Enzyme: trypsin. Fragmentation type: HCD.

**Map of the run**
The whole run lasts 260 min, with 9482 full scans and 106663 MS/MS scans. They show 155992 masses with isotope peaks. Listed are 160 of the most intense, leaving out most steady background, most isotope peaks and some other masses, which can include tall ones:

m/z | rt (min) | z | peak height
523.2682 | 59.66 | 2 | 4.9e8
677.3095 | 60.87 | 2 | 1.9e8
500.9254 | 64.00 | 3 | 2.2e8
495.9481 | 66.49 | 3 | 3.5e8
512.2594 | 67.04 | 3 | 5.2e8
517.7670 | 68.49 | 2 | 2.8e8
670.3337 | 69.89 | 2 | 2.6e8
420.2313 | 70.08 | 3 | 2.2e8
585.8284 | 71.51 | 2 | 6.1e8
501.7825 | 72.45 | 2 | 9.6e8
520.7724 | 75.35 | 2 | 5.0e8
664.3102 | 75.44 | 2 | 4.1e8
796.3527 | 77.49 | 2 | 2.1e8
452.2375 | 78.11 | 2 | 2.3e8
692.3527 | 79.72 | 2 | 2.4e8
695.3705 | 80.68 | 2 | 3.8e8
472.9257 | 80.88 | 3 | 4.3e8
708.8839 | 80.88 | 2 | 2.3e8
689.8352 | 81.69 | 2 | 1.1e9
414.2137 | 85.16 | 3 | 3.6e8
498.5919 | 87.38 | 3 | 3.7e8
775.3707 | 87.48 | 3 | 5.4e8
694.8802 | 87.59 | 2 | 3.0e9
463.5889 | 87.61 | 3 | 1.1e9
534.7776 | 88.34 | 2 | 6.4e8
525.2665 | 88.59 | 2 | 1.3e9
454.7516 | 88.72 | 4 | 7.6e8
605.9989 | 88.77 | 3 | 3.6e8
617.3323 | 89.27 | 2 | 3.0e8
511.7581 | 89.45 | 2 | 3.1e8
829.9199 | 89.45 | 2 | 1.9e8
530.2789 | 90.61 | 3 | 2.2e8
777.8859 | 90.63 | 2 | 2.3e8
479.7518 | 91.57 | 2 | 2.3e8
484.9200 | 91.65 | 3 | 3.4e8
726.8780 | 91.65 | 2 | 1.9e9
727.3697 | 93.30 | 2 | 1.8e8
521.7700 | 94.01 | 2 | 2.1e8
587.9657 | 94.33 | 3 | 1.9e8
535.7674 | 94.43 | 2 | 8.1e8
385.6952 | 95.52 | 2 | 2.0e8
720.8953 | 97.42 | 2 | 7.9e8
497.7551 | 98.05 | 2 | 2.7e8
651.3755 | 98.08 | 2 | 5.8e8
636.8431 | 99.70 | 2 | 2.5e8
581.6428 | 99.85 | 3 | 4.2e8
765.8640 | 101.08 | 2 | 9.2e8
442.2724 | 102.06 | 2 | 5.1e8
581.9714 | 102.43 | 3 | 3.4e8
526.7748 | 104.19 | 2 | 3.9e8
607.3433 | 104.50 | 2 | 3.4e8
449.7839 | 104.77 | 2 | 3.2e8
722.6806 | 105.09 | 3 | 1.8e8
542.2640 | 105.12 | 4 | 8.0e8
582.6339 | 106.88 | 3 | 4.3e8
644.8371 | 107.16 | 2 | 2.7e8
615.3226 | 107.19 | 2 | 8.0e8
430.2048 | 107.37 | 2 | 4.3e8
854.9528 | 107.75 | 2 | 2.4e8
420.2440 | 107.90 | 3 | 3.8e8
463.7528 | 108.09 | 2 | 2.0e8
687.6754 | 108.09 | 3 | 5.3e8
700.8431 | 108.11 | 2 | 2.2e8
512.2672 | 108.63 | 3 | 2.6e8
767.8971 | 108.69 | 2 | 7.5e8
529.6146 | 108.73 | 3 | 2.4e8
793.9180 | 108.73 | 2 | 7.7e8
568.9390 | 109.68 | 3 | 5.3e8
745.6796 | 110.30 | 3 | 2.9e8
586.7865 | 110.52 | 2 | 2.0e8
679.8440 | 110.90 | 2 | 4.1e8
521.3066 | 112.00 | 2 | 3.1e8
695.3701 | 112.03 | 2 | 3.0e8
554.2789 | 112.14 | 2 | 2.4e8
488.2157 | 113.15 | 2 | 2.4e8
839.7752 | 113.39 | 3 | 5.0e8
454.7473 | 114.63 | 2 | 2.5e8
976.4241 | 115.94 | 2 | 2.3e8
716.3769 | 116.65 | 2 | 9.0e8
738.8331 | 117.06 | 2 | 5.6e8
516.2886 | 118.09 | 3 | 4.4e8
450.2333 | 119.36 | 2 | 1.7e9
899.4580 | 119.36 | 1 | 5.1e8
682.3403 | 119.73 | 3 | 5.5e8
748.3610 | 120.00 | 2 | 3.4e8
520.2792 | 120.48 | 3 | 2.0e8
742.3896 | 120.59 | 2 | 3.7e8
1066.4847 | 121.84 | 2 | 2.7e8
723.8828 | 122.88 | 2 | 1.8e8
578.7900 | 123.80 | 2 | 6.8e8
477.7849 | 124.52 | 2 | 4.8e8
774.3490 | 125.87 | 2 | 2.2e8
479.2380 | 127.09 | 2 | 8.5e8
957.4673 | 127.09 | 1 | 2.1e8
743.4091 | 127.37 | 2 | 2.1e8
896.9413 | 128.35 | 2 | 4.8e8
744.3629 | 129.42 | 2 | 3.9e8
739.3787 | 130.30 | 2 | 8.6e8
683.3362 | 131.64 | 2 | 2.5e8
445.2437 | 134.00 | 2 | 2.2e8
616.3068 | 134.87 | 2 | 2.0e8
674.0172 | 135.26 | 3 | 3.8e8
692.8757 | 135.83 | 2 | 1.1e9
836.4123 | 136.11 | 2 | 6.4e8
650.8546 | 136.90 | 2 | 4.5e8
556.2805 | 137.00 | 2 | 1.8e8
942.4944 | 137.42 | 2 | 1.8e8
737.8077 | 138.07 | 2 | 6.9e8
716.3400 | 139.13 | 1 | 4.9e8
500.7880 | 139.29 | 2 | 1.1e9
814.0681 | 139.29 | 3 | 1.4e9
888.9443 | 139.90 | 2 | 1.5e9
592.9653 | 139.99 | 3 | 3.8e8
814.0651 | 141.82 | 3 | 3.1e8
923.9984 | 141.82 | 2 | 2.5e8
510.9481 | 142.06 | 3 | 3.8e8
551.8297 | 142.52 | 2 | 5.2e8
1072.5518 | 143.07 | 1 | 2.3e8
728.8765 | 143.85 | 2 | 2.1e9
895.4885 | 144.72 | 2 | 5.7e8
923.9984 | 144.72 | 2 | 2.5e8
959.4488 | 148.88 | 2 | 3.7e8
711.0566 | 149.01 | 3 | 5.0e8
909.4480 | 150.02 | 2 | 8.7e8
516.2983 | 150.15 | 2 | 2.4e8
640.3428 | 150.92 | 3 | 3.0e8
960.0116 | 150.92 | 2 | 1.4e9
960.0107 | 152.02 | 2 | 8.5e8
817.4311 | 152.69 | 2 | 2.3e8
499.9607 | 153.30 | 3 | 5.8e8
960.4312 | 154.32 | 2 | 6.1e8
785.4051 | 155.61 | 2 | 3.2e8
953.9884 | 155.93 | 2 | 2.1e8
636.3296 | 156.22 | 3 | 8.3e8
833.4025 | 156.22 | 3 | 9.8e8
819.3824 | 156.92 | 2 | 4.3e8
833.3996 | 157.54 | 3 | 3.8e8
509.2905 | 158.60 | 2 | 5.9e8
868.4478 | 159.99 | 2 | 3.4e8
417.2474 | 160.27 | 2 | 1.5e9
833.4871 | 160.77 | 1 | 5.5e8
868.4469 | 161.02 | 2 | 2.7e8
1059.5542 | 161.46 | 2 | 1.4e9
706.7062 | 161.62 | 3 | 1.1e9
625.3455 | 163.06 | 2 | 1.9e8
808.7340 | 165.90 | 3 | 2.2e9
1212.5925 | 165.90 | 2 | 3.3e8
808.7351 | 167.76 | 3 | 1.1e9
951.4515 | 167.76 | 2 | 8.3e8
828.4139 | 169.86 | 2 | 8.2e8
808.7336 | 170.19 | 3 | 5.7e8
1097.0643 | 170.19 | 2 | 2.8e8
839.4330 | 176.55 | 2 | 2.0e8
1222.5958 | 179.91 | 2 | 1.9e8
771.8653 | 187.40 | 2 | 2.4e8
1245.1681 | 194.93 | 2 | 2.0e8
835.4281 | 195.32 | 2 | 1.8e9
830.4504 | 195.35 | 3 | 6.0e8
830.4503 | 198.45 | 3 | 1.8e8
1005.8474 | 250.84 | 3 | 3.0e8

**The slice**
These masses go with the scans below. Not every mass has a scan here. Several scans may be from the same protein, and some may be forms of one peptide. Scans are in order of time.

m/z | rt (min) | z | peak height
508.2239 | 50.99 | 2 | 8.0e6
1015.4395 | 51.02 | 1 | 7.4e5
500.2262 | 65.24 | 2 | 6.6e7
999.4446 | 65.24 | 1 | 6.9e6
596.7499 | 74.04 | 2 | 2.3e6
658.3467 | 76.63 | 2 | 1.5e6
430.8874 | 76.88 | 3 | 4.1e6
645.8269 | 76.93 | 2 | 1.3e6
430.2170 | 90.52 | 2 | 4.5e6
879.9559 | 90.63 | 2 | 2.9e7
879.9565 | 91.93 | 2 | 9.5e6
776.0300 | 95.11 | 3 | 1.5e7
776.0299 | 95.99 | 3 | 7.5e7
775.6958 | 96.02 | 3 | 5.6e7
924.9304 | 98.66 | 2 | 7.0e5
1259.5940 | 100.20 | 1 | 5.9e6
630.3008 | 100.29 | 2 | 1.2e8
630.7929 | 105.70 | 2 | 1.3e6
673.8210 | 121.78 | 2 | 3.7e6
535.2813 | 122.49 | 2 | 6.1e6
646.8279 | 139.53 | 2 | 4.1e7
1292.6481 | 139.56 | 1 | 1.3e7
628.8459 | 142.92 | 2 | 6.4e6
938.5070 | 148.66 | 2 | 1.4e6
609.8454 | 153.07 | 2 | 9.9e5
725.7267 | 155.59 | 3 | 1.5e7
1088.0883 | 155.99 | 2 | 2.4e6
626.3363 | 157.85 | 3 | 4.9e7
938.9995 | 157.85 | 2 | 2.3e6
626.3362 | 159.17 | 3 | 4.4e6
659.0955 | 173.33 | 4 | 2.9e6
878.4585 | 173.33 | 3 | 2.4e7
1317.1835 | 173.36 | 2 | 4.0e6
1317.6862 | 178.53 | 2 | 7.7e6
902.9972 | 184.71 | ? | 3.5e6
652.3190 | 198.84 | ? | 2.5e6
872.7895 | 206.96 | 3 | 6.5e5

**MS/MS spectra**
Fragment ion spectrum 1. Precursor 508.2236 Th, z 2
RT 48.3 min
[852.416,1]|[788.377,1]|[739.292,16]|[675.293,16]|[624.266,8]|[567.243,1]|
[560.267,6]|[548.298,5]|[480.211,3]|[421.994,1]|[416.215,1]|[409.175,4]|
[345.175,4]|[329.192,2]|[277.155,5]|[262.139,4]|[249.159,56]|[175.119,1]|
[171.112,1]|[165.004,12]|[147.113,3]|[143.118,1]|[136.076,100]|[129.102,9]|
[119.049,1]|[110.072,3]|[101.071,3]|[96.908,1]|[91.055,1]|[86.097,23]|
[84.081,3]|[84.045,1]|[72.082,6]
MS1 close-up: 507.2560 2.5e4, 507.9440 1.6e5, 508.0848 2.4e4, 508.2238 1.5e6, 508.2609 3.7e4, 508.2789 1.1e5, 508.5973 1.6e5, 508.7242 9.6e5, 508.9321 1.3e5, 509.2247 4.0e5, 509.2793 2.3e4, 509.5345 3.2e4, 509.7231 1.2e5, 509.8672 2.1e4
Assigned peaks:
84.081	immonium K-NH3
86.097	immonium L/I
129.102	y1-H2O
136.076	immonium Y
147.113	y1
249.159	a2
262.139	y2
277.155	b2
345.175	y3-CH4SO
409.175	y3
416.215	y4-CH4SO
480.211	y4
560.267	y6-CH4SO
567.243	y5
624.266	y6
675.293	y7-CH4SO
739.292	y7
788.377	y8-CH4SO
Shortlist:
  YLDGSAM(ox)DK | 99%

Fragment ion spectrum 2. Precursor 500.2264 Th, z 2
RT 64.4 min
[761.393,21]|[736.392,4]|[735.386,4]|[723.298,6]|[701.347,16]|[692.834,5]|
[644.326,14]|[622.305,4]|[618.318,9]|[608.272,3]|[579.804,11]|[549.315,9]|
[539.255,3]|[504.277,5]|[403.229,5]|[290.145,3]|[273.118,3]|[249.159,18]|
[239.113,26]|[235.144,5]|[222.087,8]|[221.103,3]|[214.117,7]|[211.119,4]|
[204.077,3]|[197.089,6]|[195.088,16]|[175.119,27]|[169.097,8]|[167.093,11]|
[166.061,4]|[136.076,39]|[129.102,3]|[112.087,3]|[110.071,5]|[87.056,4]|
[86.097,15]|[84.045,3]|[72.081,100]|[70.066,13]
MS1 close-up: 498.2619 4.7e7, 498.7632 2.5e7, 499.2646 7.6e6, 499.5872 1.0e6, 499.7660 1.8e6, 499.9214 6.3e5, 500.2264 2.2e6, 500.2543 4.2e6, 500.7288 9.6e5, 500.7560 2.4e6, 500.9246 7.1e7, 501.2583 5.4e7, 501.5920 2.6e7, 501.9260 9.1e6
Assigned peaks:
86.097	immonium L/I
129.102	y1-H2O
136.076	immonium Y
249.159	a2
608.272	y6
723.298	y7
Shortlist:
  YLDGSAMDK | 90%

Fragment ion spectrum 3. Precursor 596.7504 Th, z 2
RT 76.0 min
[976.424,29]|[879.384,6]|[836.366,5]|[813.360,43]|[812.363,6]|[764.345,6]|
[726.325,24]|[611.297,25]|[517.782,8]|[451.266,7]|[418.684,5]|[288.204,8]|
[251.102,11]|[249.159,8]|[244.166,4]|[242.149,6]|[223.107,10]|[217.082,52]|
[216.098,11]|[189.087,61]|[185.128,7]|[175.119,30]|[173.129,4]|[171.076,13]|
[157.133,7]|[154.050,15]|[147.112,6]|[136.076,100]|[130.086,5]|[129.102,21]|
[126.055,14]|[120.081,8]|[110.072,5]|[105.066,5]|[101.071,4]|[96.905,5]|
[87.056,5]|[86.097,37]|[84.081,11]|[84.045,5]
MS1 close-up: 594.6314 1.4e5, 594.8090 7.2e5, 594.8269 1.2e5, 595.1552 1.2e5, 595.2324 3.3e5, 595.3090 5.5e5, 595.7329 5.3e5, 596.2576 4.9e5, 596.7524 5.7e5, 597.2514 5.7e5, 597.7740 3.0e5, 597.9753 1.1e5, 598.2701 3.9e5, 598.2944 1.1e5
Assigned peaks:
84.045	immonium E-H2O
86.097	immonium L/I
136.076	immonium Y
175.119	y1
189.087	a2
217.082	b2
223.107	internal YS-CO
251.102	internal YS
288.204	y2
451.266	y3
611.297	y4
726.325	y5
813.360	y6
976.424	y7
Shortlist:
  SEYSDC(cam)YIR | 99%

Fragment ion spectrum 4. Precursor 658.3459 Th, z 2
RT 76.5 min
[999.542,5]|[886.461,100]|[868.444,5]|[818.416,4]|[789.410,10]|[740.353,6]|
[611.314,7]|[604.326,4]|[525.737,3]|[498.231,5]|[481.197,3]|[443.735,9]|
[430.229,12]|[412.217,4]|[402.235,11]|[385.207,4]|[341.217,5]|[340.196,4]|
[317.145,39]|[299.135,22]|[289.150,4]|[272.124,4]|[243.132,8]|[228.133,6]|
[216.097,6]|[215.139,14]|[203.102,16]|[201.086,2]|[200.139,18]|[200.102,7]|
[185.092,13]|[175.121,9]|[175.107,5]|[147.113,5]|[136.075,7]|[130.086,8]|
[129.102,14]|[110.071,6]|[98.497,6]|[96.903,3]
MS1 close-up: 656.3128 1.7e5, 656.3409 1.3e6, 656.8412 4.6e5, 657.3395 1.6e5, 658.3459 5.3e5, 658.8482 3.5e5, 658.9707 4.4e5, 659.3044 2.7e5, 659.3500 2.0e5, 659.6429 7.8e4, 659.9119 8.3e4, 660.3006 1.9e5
Assigned peaks:
175.121	y1
215.139	internal TL
216.097	b3
289.150	a4
299.135	b4-H2O
317.145	b4
402.235	a5
412.217	b5-H2O
430.229	b5
443.735	y7++
789.410	y6
868.444	y7-H2O
886.461	y7
999.542	y8
Shortlist:
  GASTLPKEEVER | 90%

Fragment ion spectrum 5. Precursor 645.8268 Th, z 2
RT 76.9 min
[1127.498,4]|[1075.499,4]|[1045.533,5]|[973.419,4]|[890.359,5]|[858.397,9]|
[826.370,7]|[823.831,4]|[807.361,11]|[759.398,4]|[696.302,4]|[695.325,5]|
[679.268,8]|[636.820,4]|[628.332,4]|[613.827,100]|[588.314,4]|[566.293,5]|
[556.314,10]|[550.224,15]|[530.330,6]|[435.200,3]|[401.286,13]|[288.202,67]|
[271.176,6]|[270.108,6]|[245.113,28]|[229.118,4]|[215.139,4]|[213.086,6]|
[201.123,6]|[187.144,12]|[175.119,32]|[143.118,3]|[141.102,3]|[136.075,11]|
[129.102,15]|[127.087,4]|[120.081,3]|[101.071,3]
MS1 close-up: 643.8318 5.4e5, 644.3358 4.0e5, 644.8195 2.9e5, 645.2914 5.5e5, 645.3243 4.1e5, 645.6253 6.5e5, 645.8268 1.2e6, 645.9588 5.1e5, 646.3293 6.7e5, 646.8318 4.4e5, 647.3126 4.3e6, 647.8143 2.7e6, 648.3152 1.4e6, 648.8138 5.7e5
Assigned peaks:
175.119	y1
201.123	a2
229.118	b2
271.176	y2-NH3
288.202	y2
401.286	y3
556.314	y10-CH4SO++
588.314	y10++
613.827	p-CH4SO++
636.820	p-H2O++
759.398	y7
826.370	b8-CH4SO
890.359	b8
Shortlist:
  DLM(ox)REGGDIIR | 99%

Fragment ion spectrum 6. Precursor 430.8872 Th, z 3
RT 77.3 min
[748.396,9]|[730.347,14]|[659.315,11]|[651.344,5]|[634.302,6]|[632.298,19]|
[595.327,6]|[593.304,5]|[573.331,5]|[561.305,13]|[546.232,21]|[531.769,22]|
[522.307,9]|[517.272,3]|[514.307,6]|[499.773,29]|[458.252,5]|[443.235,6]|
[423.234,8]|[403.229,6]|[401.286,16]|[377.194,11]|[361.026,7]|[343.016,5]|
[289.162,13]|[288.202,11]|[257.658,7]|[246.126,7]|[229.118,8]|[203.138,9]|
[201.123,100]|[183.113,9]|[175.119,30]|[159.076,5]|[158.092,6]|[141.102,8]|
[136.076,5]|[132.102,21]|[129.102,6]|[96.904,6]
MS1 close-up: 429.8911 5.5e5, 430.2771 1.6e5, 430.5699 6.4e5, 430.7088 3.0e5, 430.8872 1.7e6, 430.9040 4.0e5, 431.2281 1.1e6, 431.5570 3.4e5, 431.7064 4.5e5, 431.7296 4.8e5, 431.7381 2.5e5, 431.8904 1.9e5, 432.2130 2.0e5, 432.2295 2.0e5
The same neutral mass as scan 5, in a different charge state and at about the same time. Shared peaks include scan 5's b2, y1, y2 and y3.
Assigned peaks:
158.092	y1-NH3
175.119	y1
201.123	a2
229.118	b2
288.202	y2
401.286	y3
458.252	y8++
499.773	y9-CH4SO++
531.769	y9++
573.331	y5
Shortlist:
  DLM(ox)REGGDIIR | 99%

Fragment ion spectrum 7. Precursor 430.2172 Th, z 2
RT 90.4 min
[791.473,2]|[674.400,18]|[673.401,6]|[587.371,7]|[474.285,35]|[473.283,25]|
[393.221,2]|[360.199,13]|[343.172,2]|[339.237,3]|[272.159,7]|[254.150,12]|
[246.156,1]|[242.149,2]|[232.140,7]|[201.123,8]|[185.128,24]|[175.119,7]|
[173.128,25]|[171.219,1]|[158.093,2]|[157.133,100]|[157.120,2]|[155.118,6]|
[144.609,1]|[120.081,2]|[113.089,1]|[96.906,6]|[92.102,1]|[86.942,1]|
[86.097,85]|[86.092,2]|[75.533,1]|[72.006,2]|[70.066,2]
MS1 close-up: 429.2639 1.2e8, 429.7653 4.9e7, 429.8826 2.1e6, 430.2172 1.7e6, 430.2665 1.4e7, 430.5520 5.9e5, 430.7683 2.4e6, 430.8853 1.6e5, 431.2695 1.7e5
Assigned peaks:
86.097	immonium L/I
157.133	a2
158.093	y1-NH3
175.119	y1
185.128	b2
242.149	b3
246.156	y2
343.172	y3-NH3
360.199	y3
Shortlist:
  ALGEENAR | 45%

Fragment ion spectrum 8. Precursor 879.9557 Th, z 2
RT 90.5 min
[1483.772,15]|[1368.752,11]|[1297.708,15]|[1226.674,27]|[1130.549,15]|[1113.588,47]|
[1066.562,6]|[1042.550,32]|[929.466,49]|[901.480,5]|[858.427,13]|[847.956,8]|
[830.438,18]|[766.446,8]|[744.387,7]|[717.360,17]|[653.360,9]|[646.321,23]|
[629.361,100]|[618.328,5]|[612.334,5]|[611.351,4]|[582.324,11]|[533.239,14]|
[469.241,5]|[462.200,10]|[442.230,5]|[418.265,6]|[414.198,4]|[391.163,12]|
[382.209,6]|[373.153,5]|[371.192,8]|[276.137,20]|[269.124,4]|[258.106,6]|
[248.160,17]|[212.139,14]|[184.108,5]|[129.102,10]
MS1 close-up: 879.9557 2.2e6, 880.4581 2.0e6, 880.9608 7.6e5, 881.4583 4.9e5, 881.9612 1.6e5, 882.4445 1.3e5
Assigned peaks: nothing assigned
Shortlist: no reliable match

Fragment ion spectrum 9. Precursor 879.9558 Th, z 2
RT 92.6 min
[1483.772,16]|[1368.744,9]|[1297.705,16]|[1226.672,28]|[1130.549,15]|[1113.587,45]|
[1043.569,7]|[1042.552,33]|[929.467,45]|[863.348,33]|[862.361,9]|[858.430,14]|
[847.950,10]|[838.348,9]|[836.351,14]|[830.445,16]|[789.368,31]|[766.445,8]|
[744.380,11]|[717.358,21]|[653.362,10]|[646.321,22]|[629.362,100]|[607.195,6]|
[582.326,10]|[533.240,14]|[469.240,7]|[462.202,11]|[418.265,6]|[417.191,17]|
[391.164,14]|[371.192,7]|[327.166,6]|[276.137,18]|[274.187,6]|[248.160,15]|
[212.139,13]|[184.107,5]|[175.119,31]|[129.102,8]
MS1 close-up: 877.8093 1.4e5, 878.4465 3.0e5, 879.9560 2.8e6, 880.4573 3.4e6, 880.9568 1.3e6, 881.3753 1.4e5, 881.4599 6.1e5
Assigned peaks: nothing assigned
Shortlist: unassigned

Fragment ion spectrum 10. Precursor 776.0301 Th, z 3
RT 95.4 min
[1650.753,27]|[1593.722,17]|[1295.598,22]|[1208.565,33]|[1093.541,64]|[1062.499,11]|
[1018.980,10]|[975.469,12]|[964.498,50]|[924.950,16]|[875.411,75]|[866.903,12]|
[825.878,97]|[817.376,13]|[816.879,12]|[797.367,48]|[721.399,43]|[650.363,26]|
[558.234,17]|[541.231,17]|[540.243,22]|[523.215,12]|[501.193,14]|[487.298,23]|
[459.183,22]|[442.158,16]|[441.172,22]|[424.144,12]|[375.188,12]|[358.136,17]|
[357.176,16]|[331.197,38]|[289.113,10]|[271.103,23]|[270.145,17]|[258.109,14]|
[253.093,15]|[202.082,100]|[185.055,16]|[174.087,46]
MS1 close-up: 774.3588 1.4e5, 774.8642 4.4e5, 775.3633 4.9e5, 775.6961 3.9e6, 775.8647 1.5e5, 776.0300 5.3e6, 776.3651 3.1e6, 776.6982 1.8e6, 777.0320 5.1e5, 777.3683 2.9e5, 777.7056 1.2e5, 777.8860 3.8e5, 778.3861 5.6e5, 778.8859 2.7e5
Assigned peaks:
258.109	b3-H2O
357.176	b4-H2O
375.188	b4
797.367	y13++
866.903	y14-NH3++
875.411	y14++
1593.722	y13
Shortlist:
  STSVNSRYEAGAMRFC(cam)DVFK picked at isotope +1 | 60%

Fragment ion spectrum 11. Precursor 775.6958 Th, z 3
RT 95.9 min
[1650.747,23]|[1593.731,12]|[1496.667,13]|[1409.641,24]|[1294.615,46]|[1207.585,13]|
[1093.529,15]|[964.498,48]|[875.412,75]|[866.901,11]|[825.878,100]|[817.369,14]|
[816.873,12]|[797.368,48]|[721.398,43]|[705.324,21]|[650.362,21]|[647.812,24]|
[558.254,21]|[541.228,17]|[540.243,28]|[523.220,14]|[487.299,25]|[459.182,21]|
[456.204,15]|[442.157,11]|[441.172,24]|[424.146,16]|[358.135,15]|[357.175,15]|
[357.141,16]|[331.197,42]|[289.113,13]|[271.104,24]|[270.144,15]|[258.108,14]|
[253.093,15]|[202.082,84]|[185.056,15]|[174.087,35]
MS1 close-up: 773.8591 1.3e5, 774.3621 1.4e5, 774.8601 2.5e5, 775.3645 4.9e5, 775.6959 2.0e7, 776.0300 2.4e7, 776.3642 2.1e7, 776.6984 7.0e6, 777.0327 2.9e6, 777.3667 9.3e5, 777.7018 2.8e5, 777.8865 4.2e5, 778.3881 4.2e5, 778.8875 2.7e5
Assigned peaks:
258.108	b3-H2O
357.175	b4-H2O
558.254	b6-H2O
797.368	y13++
866.901	y14-NH3++
875.412	y14++
1593.731	y13
Shortlist:
  STSVNSRYEAGAMRFC(cam)DVFK | 50%

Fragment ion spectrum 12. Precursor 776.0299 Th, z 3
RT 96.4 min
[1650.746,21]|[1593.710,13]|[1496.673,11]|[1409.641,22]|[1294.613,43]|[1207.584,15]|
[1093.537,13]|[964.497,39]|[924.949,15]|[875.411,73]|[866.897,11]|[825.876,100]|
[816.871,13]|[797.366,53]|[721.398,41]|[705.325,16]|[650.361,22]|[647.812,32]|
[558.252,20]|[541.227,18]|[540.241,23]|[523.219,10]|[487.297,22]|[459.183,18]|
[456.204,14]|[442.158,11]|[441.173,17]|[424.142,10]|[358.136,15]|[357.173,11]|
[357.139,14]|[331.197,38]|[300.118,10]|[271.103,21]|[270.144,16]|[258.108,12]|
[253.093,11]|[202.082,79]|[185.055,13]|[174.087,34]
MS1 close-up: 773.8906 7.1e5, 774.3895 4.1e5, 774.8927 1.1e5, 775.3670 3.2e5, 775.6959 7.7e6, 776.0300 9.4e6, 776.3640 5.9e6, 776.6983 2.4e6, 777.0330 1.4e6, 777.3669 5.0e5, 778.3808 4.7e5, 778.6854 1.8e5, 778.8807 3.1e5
Assigned peaks:
258.108	b3-H2O
357.173	b4-H2O
558.252	b6-H2O
797.366	y13++
866.897	y14-NH3++
875.411	y14++
1593.710	y13
Shortlist:
  STSVNSRYEAGAMRFC(cam)DVFK picked at isotope +1 | 50%

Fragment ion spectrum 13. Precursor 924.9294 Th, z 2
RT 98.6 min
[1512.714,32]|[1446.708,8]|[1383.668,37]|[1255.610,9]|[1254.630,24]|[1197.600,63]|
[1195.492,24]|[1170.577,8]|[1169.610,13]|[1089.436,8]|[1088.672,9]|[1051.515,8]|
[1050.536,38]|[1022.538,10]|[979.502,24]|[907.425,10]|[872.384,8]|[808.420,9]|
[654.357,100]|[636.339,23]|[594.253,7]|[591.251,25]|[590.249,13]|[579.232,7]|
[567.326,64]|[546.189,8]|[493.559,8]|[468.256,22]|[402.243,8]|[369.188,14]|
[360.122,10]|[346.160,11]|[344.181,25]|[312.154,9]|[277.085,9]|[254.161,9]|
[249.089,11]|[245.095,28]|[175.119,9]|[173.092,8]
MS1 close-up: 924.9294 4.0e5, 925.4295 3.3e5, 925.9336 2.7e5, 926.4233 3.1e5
Assigned peaks:
173.092	y2-H2O
254.161	b2
312.154	internal PDV
369.188	b3
468.256	b4
567.326	b5
636.339	b6-H2O
654.357	b6
808.420	b8
979.502	b10
1022.538	a11
1050.536	b11
1195.492	y12
Shortlist:
  RPDVVSPGGNAYGQEMTA | 90%

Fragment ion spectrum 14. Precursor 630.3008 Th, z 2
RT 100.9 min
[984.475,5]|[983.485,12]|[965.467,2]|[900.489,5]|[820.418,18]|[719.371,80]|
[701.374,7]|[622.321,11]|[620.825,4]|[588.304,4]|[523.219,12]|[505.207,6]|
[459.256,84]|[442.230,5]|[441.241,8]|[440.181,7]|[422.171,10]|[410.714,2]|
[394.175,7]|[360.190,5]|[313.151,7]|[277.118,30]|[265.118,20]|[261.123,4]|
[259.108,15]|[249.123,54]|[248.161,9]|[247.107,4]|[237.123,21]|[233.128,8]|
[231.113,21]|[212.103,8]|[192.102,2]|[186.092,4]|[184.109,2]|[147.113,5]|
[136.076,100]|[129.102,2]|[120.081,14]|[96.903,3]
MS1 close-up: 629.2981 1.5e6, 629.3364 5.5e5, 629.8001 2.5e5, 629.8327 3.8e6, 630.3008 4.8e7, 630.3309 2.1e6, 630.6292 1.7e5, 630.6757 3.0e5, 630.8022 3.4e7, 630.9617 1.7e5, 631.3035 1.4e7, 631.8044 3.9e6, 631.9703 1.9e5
Assigned peaks:
120.081	immonium F
129.102	y1-H2O
136.076	immonium Y
147.113	y1
184.109	internal PN-CO
212.103	internal PN
233.128	internal PY-CO
237.123	internal YT-CO
247.107	internal YT-H2O
248.161	y2
249.123	a2
259.108	b2-H2O
261.123	internal PY
265.118	internal YT
277.118	b2
313.151	internal PNT
360.190	y6++
410.714	y7++
422.171	b3-H2O
440.181	b3
441.241	y4-H2O
442.230	y4-NH3
459.256	y4
523.219	b4-H2O
622.321	y5
719.371	y6
820.418	y7
965.467	y8-H2O
983.485	y8
Shortlist:
  EFYTPYPNTK | 99%

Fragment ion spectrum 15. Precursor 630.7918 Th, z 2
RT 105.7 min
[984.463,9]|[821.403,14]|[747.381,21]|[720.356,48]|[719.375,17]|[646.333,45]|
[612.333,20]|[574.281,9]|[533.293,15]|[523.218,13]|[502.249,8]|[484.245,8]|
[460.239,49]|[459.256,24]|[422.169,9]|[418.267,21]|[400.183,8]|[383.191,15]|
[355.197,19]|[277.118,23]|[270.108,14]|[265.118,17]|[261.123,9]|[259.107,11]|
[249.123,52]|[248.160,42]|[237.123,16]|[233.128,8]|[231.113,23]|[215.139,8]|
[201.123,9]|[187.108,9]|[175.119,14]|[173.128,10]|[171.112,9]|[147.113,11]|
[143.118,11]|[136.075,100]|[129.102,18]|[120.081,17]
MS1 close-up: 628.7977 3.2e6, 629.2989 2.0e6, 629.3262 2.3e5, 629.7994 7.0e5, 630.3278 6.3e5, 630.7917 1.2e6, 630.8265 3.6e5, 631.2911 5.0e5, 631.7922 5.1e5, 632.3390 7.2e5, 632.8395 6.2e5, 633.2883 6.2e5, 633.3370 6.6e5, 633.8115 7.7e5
Compared with scan 14, this peptide measures about 0.98 Da heavier. The peaks in common include scan 14's b2, y1 and y2. Shifted by that mass: that scan's y4 to 460.239, y6 to 720.356, y7 to 821.403, y8 to 984.463.
Assigned peaks:
120.081	immonium F
129.102	y1-H2O
136.075	immonium Y
147.113	y1
233.128	internal PY-CO
237.123	internal YT-CO
248.160	y2
249.123	a2
259.107	b2-H2O
261.123	internal PY
265.118	internal YT
277.118	b2
422.169	b3-H2O
460.239	y4
523.218	b4-H2O
720.356	y6
821.403	y7
984.463	y8
Shortlist:
  EFYTPYPN(deam)TK | 98%

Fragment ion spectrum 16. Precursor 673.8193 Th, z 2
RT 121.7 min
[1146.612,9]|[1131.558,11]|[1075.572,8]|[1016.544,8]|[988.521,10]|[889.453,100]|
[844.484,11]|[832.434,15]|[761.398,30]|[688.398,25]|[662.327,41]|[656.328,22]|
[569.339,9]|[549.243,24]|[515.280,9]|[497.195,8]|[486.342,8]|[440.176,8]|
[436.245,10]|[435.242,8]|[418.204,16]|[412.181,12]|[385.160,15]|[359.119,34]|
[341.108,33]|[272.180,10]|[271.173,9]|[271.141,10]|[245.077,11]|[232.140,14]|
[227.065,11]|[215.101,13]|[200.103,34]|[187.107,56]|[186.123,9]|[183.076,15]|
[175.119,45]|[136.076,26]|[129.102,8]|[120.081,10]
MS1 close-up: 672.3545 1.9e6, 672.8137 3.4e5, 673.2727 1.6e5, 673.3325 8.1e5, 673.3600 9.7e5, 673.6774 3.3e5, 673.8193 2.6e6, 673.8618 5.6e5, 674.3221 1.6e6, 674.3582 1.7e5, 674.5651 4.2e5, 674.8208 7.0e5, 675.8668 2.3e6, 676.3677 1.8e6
Assigned peaks:
175.119	y1
227.065	b2-H2O
232.140	y2
245.077	b2
271.141	internal NVG
341.108	b3-H2O
359.119	b3
418.204	y4
440.176	b4-H2O
497.195	b5-H2O
549.243	y5
662.327	y6
761.398	y7
832.434	y8
889.453	y9
988.521	y10
Shortlist:
  EDNVGAVLMGEGR | 99%

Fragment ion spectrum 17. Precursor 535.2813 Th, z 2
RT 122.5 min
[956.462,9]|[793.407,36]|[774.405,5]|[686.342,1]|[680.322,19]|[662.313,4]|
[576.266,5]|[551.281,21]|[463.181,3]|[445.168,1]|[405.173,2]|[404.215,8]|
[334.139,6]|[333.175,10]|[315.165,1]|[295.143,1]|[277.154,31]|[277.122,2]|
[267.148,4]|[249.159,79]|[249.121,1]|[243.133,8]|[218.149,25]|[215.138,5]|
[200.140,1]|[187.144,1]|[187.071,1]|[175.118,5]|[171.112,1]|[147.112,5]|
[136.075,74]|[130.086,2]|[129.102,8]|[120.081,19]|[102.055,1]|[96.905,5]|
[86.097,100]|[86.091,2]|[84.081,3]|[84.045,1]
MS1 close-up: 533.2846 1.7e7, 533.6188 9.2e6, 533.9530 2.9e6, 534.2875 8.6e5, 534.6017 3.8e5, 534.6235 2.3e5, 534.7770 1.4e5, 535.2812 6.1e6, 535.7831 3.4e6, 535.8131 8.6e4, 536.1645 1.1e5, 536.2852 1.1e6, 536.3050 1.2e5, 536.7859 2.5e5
Assigned peaks:
84.045	immonium E-H2O
84.081	immonium K-NH3
86.097	immonium L/I
102.055	immonium E
120.081	immonium F
129.102	y1-H2O
130.086	y1-NH3
136.075	immonium Y
147.112	y1
187.071	internal AD
200.140	y2-H2O
215.138	internal IE-CO
218.149	y2
243.133	internal IE
249.159	a2
277.154	b2
315.165	y3-H2O
333.175	y3
334.139	internal FAD
404.215	y4
405.173	internal FADA
463.181	internal EFAD
551.281	y5
662.313	y6-H2O
680.322	y6
793.407	y7
956.462	y8
Shortlist:
  IYIEFADAK | 99%

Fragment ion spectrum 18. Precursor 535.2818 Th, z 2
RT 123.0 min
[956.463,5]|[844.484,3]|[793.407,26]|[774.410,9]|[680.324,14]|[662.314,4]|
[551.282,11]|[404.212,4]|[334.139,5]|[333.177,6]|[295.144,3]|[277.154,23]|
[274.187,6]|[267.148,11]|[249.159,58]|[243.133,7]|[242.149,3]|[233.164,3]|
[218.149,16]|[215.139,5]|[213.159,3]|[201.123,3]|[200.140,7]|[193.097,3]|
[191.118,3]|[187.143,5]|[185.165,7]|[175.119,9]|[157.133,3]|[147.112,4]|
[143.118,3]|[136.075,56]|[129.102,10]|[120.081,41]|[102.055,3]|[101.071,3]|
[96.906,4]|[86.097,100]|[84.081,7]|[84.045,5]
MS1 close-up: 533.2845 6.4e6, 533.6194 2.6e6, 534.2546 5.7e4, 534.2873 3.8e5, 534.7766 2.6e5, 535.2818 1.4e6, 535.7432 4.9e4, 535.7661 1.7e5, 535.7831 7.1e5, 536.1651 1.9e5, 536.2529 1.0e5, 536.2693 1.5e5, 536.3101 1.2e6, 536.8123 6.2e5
Same precursor as scan 17. Recurring here: that scan's y1, y2, y3, y4, y5, y6, y7 and y8.
Assigned peaks:
84.045	immonium E-H2O
84.081	immonium K-NH3
86.097	immonium L/I
102.055	immonium E
120.081	immonium F
129.102	y1-H2O
136.075	immonium Y
147.112	y1
200.140	y2-H2O
201.123	y2-NH3
215.139	internal IE-CO
218.149	y2
243.133	internal IE
249.159	a2
277.154	b2
333.177	y3
334.139	internal FAD
404.212	y4
551.282	y5
662.314	y6-H2O
680.324	y6
793.407	y7
956.463	y8
Shortlist:
  IYIEFADAK | 99%

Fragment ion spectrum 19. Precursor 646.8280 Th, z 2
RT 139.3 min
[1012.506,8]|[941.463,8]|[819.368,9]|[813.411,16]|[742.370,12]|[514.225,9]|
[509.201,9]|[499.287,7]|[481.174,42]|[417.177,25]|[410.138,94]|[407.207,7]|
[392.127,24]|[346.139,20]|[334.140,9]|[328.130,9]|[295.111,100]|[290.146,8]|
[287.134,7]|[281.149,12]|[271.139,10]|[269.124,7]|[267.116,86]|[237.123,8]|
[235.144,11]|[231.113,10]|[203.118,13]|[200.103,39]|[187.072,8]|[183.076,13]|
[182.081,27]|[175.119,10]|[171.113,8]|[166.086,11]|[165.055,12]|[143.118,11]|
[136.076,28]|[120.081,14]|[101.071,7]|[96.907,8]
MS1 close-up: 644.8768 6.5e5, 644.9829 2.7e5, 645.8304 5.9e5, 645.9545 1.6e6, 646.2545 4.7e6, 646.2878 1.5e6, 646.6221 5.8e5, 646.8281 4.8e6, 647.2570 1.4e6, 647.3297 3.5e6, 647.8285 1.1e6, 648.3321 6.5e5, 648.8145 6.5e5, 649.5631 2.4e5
Assigned peaks:
101.071	immonium Q
136.076	immonium Y
182.081	y1
187.072	b2
281.149	y2
742.370	b8
813.411	b9
941.463	b10
1012.506	b11
Shortlist:
  ADTLVNGAAQAVY | 95%

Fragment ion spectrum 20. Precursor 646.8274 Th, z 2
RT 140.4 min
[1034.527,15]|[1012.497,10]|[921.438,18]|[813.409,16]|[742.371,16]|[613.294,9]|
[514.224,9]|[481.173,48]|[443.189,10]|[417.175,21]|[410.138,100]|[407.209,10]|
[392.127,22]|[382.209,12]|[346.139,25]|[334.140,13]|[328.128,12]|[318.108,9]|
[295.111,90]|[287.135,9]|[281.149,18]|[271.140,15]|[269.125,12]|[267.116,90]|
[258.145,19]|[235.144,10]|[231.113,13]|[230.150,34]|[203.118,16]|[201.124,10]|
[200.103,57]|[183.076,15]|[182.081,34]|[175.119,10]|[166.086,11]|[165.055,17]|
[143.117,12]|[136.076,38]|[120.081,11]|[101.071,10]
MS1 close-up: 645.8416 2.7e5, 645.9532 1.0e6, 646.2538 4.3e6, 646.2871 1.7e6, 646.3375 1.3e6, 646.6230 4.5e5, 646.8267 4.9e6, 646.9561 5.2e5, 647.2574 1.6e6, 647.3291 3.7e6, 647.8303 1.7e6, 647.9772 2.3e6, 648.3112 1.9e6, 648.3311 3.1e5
Same precursor as scan 19. Shared peaks include scan 19's b8, b9, b11, y1 and y2.
Assigned peaks:
101.071	immonium Q
136.076	immonium Y
182.081	y1
281.149	y2
742.371	b8
813.409	b9
1012.497	b11
Shortlist:
  ADTLVNGAAQAVY | 85%

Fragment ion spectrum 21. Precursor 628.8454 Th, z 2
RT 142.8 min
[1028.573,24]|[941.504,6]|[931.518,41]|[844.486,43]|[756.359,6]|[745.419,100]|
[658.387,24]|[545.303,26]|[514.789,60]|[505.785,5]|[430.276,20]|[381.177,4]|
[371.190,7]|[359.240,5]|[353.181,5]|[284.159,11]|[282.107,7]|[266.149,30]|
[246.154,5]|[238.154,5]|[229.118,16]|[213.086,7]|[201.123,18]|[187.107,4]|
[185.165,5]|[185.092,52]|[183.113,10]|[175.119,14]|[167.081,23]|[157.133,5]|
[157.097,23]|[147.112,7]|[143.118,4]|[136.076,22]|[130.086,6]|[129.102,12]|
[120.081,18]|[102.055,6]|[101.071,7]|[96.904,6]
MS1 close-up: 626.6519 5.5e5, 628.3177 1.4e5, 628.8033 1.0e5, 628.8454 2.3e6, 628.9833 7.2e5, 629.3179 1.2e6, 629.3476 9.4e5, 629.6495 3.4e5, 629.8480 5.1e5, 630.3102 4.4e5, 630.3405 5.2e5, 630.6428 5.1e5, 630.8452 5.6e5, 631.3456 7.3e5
Assigned peaks:
157.097	internal PS-CO
167.081	internal PS-H2O
175.119	y1
185.092	internal PS
187.107	internal SV
201.123	a2
213.086	internal DP
229.118	b2
246.154	y2
266.149	internal PSV-H2O
284.159	internal PSV
359.240	y3
371.190	internal PSVS
430.276	y4
505.785	y10-H2O++
514.789	y10++
545.303	y5
658.387	y6
745.419	y7
844.486	y8
931.518	y9
1028.573	y10
Shortlist:
  LDPSVSLDAIAR | 99%

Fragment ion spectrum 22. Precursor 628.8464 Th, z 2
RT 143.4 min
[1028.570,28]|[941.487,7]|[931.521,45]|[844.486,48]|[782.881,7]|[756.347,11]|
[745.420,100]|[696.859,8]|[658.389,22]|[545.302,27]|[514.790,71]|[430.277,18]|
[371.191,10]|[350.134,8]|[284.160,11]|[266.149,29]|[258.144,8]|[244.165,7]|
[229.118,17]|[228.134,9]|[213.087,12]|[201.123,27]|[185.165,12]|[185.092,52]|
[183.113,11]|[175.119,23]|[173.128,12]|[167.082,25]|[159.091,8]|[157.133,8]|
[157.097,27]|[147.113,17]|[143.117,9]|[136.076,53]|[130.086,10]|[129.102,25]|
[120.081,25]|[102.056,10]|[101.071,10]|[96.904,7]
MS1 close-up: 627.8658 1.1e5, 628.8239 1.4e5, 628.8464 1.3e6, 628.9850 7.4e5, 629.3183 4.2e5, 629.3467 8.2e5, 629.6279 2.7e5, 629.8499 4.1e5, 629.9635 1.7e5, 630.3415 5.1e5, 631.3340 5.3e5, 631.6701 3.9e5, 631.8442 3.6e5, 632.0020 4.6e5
The same precursor as scan 21. The peaks in common include that scan's y4, y5, y6, y7, y8, y9, y10 and y10++.
Assigned peaks:
157.097	internal PS-CO
167.082	internal PS-H2O
175.119	y1
185.092	internal PS
201.123	a2
213.087	internal DP
229.118	b2
266.149	internal PSV-H2O
284.160	internal PSV
371.191	internal PSVS
430.277	y4
514.790	y10++
545.302	y5
658.389	y6
745.420	y7
844.486	y8
931.521	y9
1028.570	y10
Shortlist:
  LDPSVSLDAIAR | 99%

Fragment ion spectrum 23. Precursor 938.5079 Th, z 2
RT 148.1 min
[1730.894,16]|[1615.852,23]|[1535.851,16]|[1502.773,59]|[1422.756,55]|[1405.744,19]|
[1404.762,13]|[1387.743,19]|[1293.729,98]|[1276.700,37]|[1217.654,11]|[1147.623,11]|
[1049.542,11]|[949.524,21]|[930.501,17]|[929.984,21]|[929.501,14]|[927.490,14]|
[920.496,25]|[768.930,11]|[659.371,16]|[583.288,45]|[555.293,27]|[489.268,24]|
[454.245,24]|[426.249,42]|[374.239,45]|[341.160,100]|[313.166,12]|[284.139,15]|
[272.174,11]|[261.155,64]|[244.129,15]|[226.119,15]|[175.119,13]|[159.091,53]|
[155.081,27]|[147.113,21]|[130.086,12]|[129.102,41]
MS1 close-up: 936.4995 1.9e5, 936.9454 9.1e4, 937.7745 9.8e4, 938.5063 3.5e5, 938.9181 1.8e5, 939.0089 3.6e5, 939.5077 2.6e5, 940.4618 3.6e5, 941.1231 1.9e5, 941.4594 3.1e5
Assigned peaks:
129.102	y1-H2O
130.086	y1-NH3
147.113	y1
155.081	b2
159.091	immonium W
244.129	y2-NH3
261.155	y2
284.139	internal PW
313.166	a3
341.160	b3
374.239	y3
426.249	a4
454.245	b4
489.268	y4
555.293	a5
583.288	b5
659.371	y6
927.490	y9
929.501	p-H2O++
949.524	b8
1276.700	y12-NH3
1293.729	y12
1387.743	b13
1404.762	y13-H2O
1405.744	y13-NH3
1422.756	y13
1502.773	b14
1535.851	y14
1615.852	b15
Shortlist:
  GPWLEPLRGPNGLDLNK | 99%

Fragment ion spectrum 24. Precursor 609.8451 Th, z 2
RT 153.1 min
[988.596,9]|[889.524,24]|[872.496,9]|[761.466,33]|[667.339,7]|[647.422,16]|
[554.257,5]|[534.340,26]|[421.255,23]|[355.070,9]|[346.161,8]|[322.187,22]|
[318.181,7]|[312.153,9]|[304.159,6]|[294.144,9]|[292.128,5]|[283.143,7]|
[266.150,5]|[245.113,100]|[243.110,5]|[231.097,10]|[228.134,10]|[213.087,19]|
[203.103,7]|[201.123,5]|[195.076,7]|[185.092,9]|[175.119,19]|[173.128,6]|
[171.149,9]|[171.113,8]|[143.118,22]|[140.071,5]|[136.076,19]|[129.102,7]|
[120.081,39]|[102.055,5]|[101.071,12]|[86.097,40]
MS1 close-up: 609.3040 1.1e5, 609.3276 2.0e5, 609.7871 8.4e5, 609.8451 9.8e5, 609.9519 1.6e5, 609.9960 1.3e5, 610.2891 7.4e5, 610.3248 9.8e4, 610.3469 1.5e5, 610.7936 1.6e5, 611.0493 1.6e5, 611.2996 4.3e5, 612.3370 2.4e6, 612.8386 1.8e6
Assigned peaks:
86.097	immonium L/I
101.071	immonium Q
102.055	a1
120.081	immonium F
173.128	internal TV-CO
175.119	y1
201.123	internal TV
203.103	a2
213.087	b2-H2O
228.134	internal VQ
231.097	b2
243.110	internal QN
312.153	b3-H2O
322.187	y2
421.255	y3
534.340	y4
554.257	b5-H2O
647.422	y5
667.339	b6-H2O
761.466	y6
872.496	y7-NH3
889.524	y7
988.596	y8
Shortlist:
  ETVQNLLVFR | 99%

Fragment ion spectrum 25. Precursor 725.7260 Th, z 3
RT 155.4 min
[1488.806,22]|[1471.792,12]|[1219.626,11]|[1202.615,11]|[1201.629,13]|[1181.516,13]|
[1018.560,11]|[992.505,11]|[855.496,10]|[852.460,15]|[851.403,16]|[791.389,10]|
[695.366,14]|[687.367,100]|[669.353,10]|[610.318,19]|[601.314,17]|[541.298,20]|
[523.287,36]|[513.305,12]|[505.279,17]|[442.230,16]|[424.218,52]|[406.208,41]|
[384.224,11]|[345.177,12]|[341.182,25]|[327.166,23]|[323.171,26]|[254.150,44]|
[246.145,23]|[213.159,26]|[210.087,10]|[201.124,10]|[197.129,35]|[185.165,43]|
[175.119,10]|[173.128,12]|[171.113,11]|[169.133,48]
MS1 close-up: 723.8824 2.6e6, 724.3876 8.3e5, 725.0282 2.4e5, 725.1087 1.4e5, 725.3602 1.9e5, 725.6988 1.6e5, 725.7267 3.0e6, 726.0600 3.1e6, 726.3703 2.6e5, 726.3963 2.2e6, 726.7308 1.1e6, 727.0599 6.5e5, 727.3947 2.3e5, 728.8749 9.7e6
Assigned peaks:
169.133	internal VP-CO
171.113	internal GL
173.128	internal SL-CO
185.165	a2
197.129	internal VP
201.124	internal SL
213.159	b2
246.145	y2
254.150	internal GVP
341.182	internal PVGS
345.177	internal VGST
384.224	b4
442.230	internal PVGST
541.298	internal PVGSTV
601.314	b11-H2O++
610.318	b11++
669.353	y7-H2O
687.367	y7
695.366	b13++
855.496	b8
1018.560	b9
1201.629	b11-H2O
1202.615	b11-NH3
1219.626	b11
1471.792	b14-NH3
1488.806	b14
Shortlist:
  VLNGLKETYNSLGVPVGSTVQ | 90%

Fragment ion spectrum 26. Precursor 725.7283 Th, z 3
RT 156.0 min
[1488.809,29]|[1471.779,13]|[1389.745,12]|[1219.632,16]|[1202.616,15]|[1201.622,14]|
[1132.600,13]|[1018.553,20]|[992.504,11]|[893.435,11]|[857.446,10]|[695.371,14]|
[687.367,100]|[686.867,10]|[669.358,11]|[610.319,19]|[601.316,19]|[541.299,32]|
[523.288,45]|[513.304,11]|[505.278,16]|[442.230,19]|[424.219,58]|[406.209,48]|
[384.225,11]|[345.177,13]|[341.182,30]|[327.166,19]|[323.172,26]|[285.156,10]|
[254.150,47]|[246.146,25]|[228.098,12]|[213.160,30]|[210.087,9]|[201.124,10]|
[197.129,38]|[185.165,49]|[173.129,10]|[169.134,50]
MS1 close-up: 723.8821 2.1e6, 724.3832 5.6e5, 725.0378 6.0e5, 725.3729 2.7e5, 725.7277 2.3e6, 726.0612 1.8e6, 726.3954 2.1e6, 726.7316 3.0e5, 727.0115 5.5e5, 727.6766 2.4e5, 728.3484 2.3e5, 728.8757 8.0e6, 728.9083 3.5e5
The same precursor as scan 25. Shared peaks include that scan's b4, b9, b11, b11++, b13++, b14, y2 and y7.
Assigned peaks:
169.134	internal VP-CO
173.129	internal SL-CO
185.165	a2
197.129	internal VP
201.124	internal SL
213.160	b2
246.146	y2
254.150	internal GVP
285.156	internal LNG
341.182	internal PVGS
345.177	internal VGST
384.225	b4
442.230	internal PVGST
541.299	internal PVGSTV
601.316	b11-H2O++
610.319	b11++
669.358	y7-H2O
687.367	y7
695.371	b13++
1018.553	b9
1132.600	b10
1201.622	b11-H2O
1202.616	b11-NH3
1219.632	b11
1389.745	b13
1471.779	b14-NH3
1488.809	b14
Shortlist:
  VLNGLKETYNSLGVPVGSTVQ | 90%

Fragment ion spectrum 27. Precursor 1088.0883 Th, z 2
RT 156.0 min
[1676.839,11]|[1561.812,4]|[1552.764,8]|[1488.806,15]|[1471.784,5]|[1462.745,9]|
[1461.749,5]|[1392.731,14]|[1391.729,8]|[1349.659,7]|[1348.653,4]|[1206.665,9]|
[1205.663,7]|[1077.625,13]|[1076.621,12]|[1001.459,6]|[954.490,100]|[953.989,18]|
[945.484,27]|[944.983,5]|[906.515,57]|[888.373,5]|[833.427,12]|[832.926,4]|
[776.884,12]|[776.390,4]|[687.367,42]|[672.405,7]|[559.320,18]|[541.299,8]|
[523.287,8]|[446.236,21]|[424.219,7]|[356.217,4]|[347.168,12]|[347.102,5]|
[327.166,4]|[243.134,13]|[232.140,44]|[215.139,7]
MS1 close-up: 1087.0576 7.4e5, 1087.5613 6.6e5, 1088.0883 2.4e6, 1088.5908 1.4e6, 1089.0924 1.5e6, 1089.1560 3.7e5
Assigned peaks:
687.367	y7
1471.784	b14-NH3
1488.806	b14
Shortlist:
  VLNGLKETYNSLGVPVGSTVQ | 60%

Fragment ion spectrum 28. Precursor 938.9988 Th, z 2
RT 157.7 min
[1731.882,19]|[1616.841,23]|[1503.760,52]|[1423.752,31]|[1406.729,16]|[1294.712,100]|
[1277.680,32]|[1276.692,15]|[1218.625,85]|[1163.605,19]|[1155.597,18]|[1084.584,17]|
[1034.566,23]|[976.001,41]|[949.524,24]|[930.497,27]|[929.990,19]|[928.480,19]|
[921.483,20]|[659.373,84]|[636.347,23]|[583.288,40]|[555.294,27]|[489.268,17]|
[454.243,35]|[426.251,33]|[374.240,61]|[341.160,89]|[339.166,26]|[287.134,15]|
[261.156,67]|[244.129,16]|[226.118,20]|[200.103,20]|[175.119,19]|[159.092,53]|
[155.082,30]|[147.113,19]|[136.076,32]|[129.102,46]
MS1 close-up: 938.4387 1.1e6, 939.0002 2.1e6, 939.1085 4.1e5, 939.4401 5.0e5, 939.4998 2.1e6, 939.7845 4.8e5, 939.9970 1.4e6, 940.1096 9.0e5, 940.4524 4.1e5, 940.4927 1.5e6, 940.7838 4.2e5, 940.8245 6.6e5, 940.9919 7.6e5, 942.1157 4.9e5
Against scan 23, the neutral mass is about 0.98 Da heavier. Recurring here: that scan's b4, b5, b8, y1, y2, y3, y4 and y6. Moved by the same mass: that scan's b14 to 1503.760, b15 to 1616.841, y9 to 928.480, y12 to 1294.712, y13 to 1423.752.
Assigned peaks:
129.102	y1-H2O
147.113	y1
155.082	b2
159.092	immonium W
244.129	y2-NH3
261.156	y2
341.160	b3
374.240	y3
426.251	a4
454.243	b4
489.268	y4
555.294	a5
583.288	b5
636.347	internal PLRGPN(deam)
659.373	y6
928.480	y9
929.990	p-H2O++
930.497	p-H2O++ iso1
949.524	b8
1084.584	y10
1218.625	b11
1276.692	y12-H2O
1277.680	y12-NH3
1294.712	y12
1406.729	y13-NH3
1423.752	y13
1503.760	b14
1616.841	b15
Shortlist:
  GPWLEPLRGPN(deam)GLDLNK | 99%

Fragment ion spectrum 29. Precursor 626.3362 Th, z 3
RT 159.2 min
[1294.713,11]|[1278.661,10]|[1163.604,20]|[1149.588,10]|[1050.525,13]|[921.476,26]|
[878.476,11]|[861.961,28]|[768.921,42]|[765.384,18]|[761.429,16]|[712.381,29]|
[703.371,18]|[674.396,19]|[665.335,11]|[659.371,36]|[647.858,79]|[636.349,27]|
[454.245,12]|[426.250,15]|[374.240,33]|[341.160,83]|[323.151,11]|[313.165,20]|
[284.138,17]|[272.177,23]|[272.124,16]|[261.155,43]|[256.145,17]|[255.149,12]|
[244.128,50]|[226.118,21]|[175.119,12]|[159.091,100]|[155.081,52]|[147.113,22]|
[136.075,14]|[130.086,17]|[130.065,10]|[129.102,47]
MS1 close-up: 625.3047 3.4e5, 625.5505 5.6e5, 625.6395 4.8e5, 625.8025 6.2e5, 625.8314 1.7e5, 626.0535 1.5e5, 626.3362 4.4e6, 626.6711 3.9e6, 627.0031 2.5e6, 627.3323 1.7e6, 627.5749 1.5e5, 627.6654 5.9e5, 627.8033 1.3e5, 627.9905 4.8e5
Same neutral mass as scan 28, in a different charge state. The peaks in common include that scan's b2, b3, b4, y1, y2, y3, y6 and y12.
Assigned peaks:
129.102	y1-H2O
130.086	y1-NH3
147.113	y1
155.081	b2
159.091	immonium W
244.128	y2-NH3
256.145	internal PW-CO
261.155	y2
284.138	internal PW
313.165	a3
323.151	b3-H2O
341.160	b3
374.240	y3
426.250	a4
454.245	b4
636.349	internal PLRGPN(deam)
647.858	y12++
659.371	y6
703.371	y13-H2O++
712.381	y13++
768.921	y14++
861.961	y15++
1294.713	y12
Shortlist:
  GPWLEPLRGPN(deam)GLDLNK | 95%

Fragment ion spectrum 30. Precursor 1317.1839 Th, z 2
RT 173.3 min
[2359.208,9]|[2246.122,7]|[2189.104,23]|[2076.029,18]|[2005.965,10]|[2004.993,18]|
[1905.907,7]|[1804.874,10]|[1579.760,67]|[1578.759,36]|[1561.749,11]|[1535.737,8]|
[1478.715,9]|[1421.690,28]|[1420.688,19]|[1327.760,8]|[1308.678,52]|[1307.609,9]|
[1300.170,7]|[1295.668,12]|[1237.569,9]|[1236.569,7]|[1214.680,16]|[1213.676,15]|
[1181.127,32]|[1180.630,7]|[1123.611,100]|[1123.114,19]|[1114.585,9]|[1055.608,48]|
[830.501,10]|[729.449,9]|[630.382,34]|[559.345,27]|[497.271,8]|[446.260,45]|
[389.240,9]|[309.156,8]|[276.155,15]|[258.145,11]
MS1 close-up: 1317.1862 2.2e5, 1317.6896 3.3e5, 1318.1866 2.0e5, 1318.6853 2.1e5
Assigned peaks:
258.145	y2-NH3
1123.611	y22++
1180.630	y23++
1214.680	y13
1308.678	p-NH3++
1327.760	y14
1905.907	b18
2004.993	b19
2076.029	b20
2246.122	b22
2359.208	b23
Shortlist:
  C(cam)LNGLRETYQALGTPGSSVAVAIQK | 90%

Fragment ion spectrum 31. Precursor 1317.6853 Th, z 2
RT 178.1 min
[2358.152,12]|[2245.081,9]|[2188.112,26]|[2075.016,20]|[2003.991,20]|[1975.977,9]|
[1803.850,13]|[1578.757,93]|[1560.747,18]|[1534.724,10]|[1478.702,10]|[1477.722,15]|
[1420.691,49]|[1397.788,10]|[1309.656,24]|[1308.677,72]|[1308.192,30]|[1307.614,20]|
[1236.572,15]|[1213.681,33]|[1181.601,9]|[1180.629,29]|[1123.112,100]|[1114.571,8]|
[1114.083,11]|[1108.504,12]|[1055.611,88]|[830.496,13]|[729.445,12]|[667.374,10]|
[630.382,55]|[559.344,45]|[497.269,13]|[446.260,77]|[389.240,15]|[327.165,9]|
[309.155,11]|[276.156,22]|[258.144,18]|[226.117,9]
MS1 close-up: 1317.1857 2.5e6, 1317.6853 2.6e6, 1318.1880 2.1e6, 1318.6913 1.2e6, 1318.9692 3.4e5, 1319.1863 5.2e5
Assigned peaks:
258.144	y2-NH3
1108.504	b9
1236.572	b10
1307.614	b11
1308.677	p-H2O++
1420.691	b12
1477.722	b13
1560.747	b14-H2O
1578.757	b14
Shortlist:
  C(cam)LN(deam)GLRETYQALGTPGSSVAVAIQK | 60%

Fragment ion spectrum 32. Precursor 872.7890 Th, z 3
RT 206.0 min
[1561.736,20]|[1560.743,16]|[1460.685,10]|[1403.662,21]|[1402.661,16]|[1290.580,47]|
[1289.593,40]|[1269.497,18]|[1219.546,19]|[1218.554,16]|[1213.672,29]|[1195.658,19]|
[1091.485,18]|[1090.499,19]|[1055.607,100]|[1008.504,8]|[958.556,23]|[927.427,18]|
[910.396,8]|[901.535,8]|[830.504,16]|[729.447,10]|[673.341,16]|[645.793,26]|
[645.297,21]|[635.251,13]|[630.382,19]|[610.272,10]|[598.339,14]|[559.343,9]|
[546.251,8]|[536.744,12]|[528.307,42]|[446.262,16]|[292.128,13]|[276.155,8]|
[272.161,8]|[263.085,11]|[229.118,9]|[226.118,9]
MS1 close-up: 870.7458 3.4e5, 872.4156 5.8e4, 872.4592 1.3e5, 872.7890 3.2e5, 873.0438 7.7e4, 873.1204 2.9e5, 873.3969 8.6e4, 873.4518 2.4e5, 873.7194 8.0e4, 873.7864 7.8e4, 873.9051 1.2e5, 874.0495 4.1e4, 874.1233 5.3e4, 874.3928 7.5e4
Assigned peaks:
272.161	internal LGT
536.744	b9-H2O++
645.297	b11++
910.396	b8-NH3
927.427	b8
1090.499	b9
1218.554	b10
1289.593	b11
1402.661	b12
1403.662	b12 iso1
1560.743	b14
1561.736	b14 iso1
Shortlist:
  C(cam)LN(-nh3)GLRETYQALGTPGSSVAVAIQK | 35%

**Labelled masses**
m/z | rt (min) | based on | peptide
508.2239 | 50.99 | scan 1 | YLDGSAM(ox)DK
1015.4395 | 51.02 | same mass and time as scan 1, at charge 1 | YLDGSAM(ox)DK
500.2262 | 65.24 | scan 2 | YLDGSAMDK
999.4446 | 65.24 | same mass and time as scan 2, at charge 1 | YLDGSAMDK
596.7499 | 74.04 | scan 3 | SEYSDC(cam)YIR
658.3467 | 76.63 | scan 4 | GASTLPKEEVER
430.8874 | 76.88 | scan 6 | DLM(ox)REGGDIIR
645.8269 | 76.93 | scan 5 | DLM(ox)REGGDIIR
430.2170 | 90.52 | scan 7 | ALGEENAR (only a guess)
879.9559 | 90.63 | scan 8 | unassigned
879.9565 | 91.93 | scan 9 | unassigned
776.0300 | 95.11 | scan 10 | STSVNSRYEAGAMRFC(cam)DVFK picked at isotope +1 (uncertain)
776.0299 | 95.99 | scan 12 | STSVNSRYEAGAMRFC(cam)DVFK picked at isotope +1 (uncertain)
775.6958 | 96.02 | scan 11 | STSVNSRYEAGAMRFC(cam)DVFK (uncertain)
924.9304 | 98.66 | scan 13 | RPDVVSPGGNAYGQEMTA
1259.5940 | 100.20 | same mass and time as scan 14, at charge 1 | EFYTPYPNTK
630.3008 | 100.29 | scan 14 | EFYTPYPNTK
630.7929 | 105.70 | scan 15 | EFYTPYPN(deam)TK
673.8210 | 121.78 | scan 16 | EDNVGAVLMGEGR
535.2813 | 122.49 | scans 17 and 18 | IYIEFADAK
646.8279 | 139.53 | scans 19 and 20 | ADTLVNGAAQAVY
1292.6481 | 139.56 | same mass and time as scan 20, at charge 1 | ADTLVNGAAQAVY
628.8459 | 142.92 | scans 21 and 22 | LDPSVSLDAIAR
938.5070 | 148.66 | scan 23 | GPWLEPLRGPNGLDLNK
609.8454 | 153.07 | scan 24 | ETVQNLLVFR
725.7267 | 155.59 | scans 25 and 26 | VLNGLKETYNSLGVPVGSTVQ
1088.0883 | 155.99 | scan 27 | VLNGLKETYNSLGVPVGSTVQ (uncertain)
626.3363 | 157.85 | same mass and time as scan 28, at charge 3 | GPWLEPLRGPN(deam)GLDLNK
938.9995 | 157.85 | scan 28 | GPWLEPLRGPN(deam)GLDLNK
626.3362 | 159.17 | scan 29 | GPWLEPLRGPN(deam)GLDLNK
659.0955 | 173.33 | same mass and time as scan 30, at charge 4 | C(cam)LNGLRETYQALGTPGSSVAVAIQK
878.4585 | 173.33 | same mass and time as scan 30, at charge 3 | C(cam)LNGLRETYQALGTPGSSVAVAIQK
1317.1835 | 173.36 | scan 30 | C(cam)LNGLRETYQALGTPGSSVAVAIQK
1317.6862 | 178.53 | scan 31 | C(cam)LN(deam)GLRETYQALGTPGSSVAVAIQK (uncertain)
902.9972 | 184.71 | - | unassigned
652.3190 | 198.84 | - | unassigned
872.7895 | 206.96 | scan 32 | C(cam)LN(-nh3)GLRETYQALGTPGSSVAVAIQK (only a guess)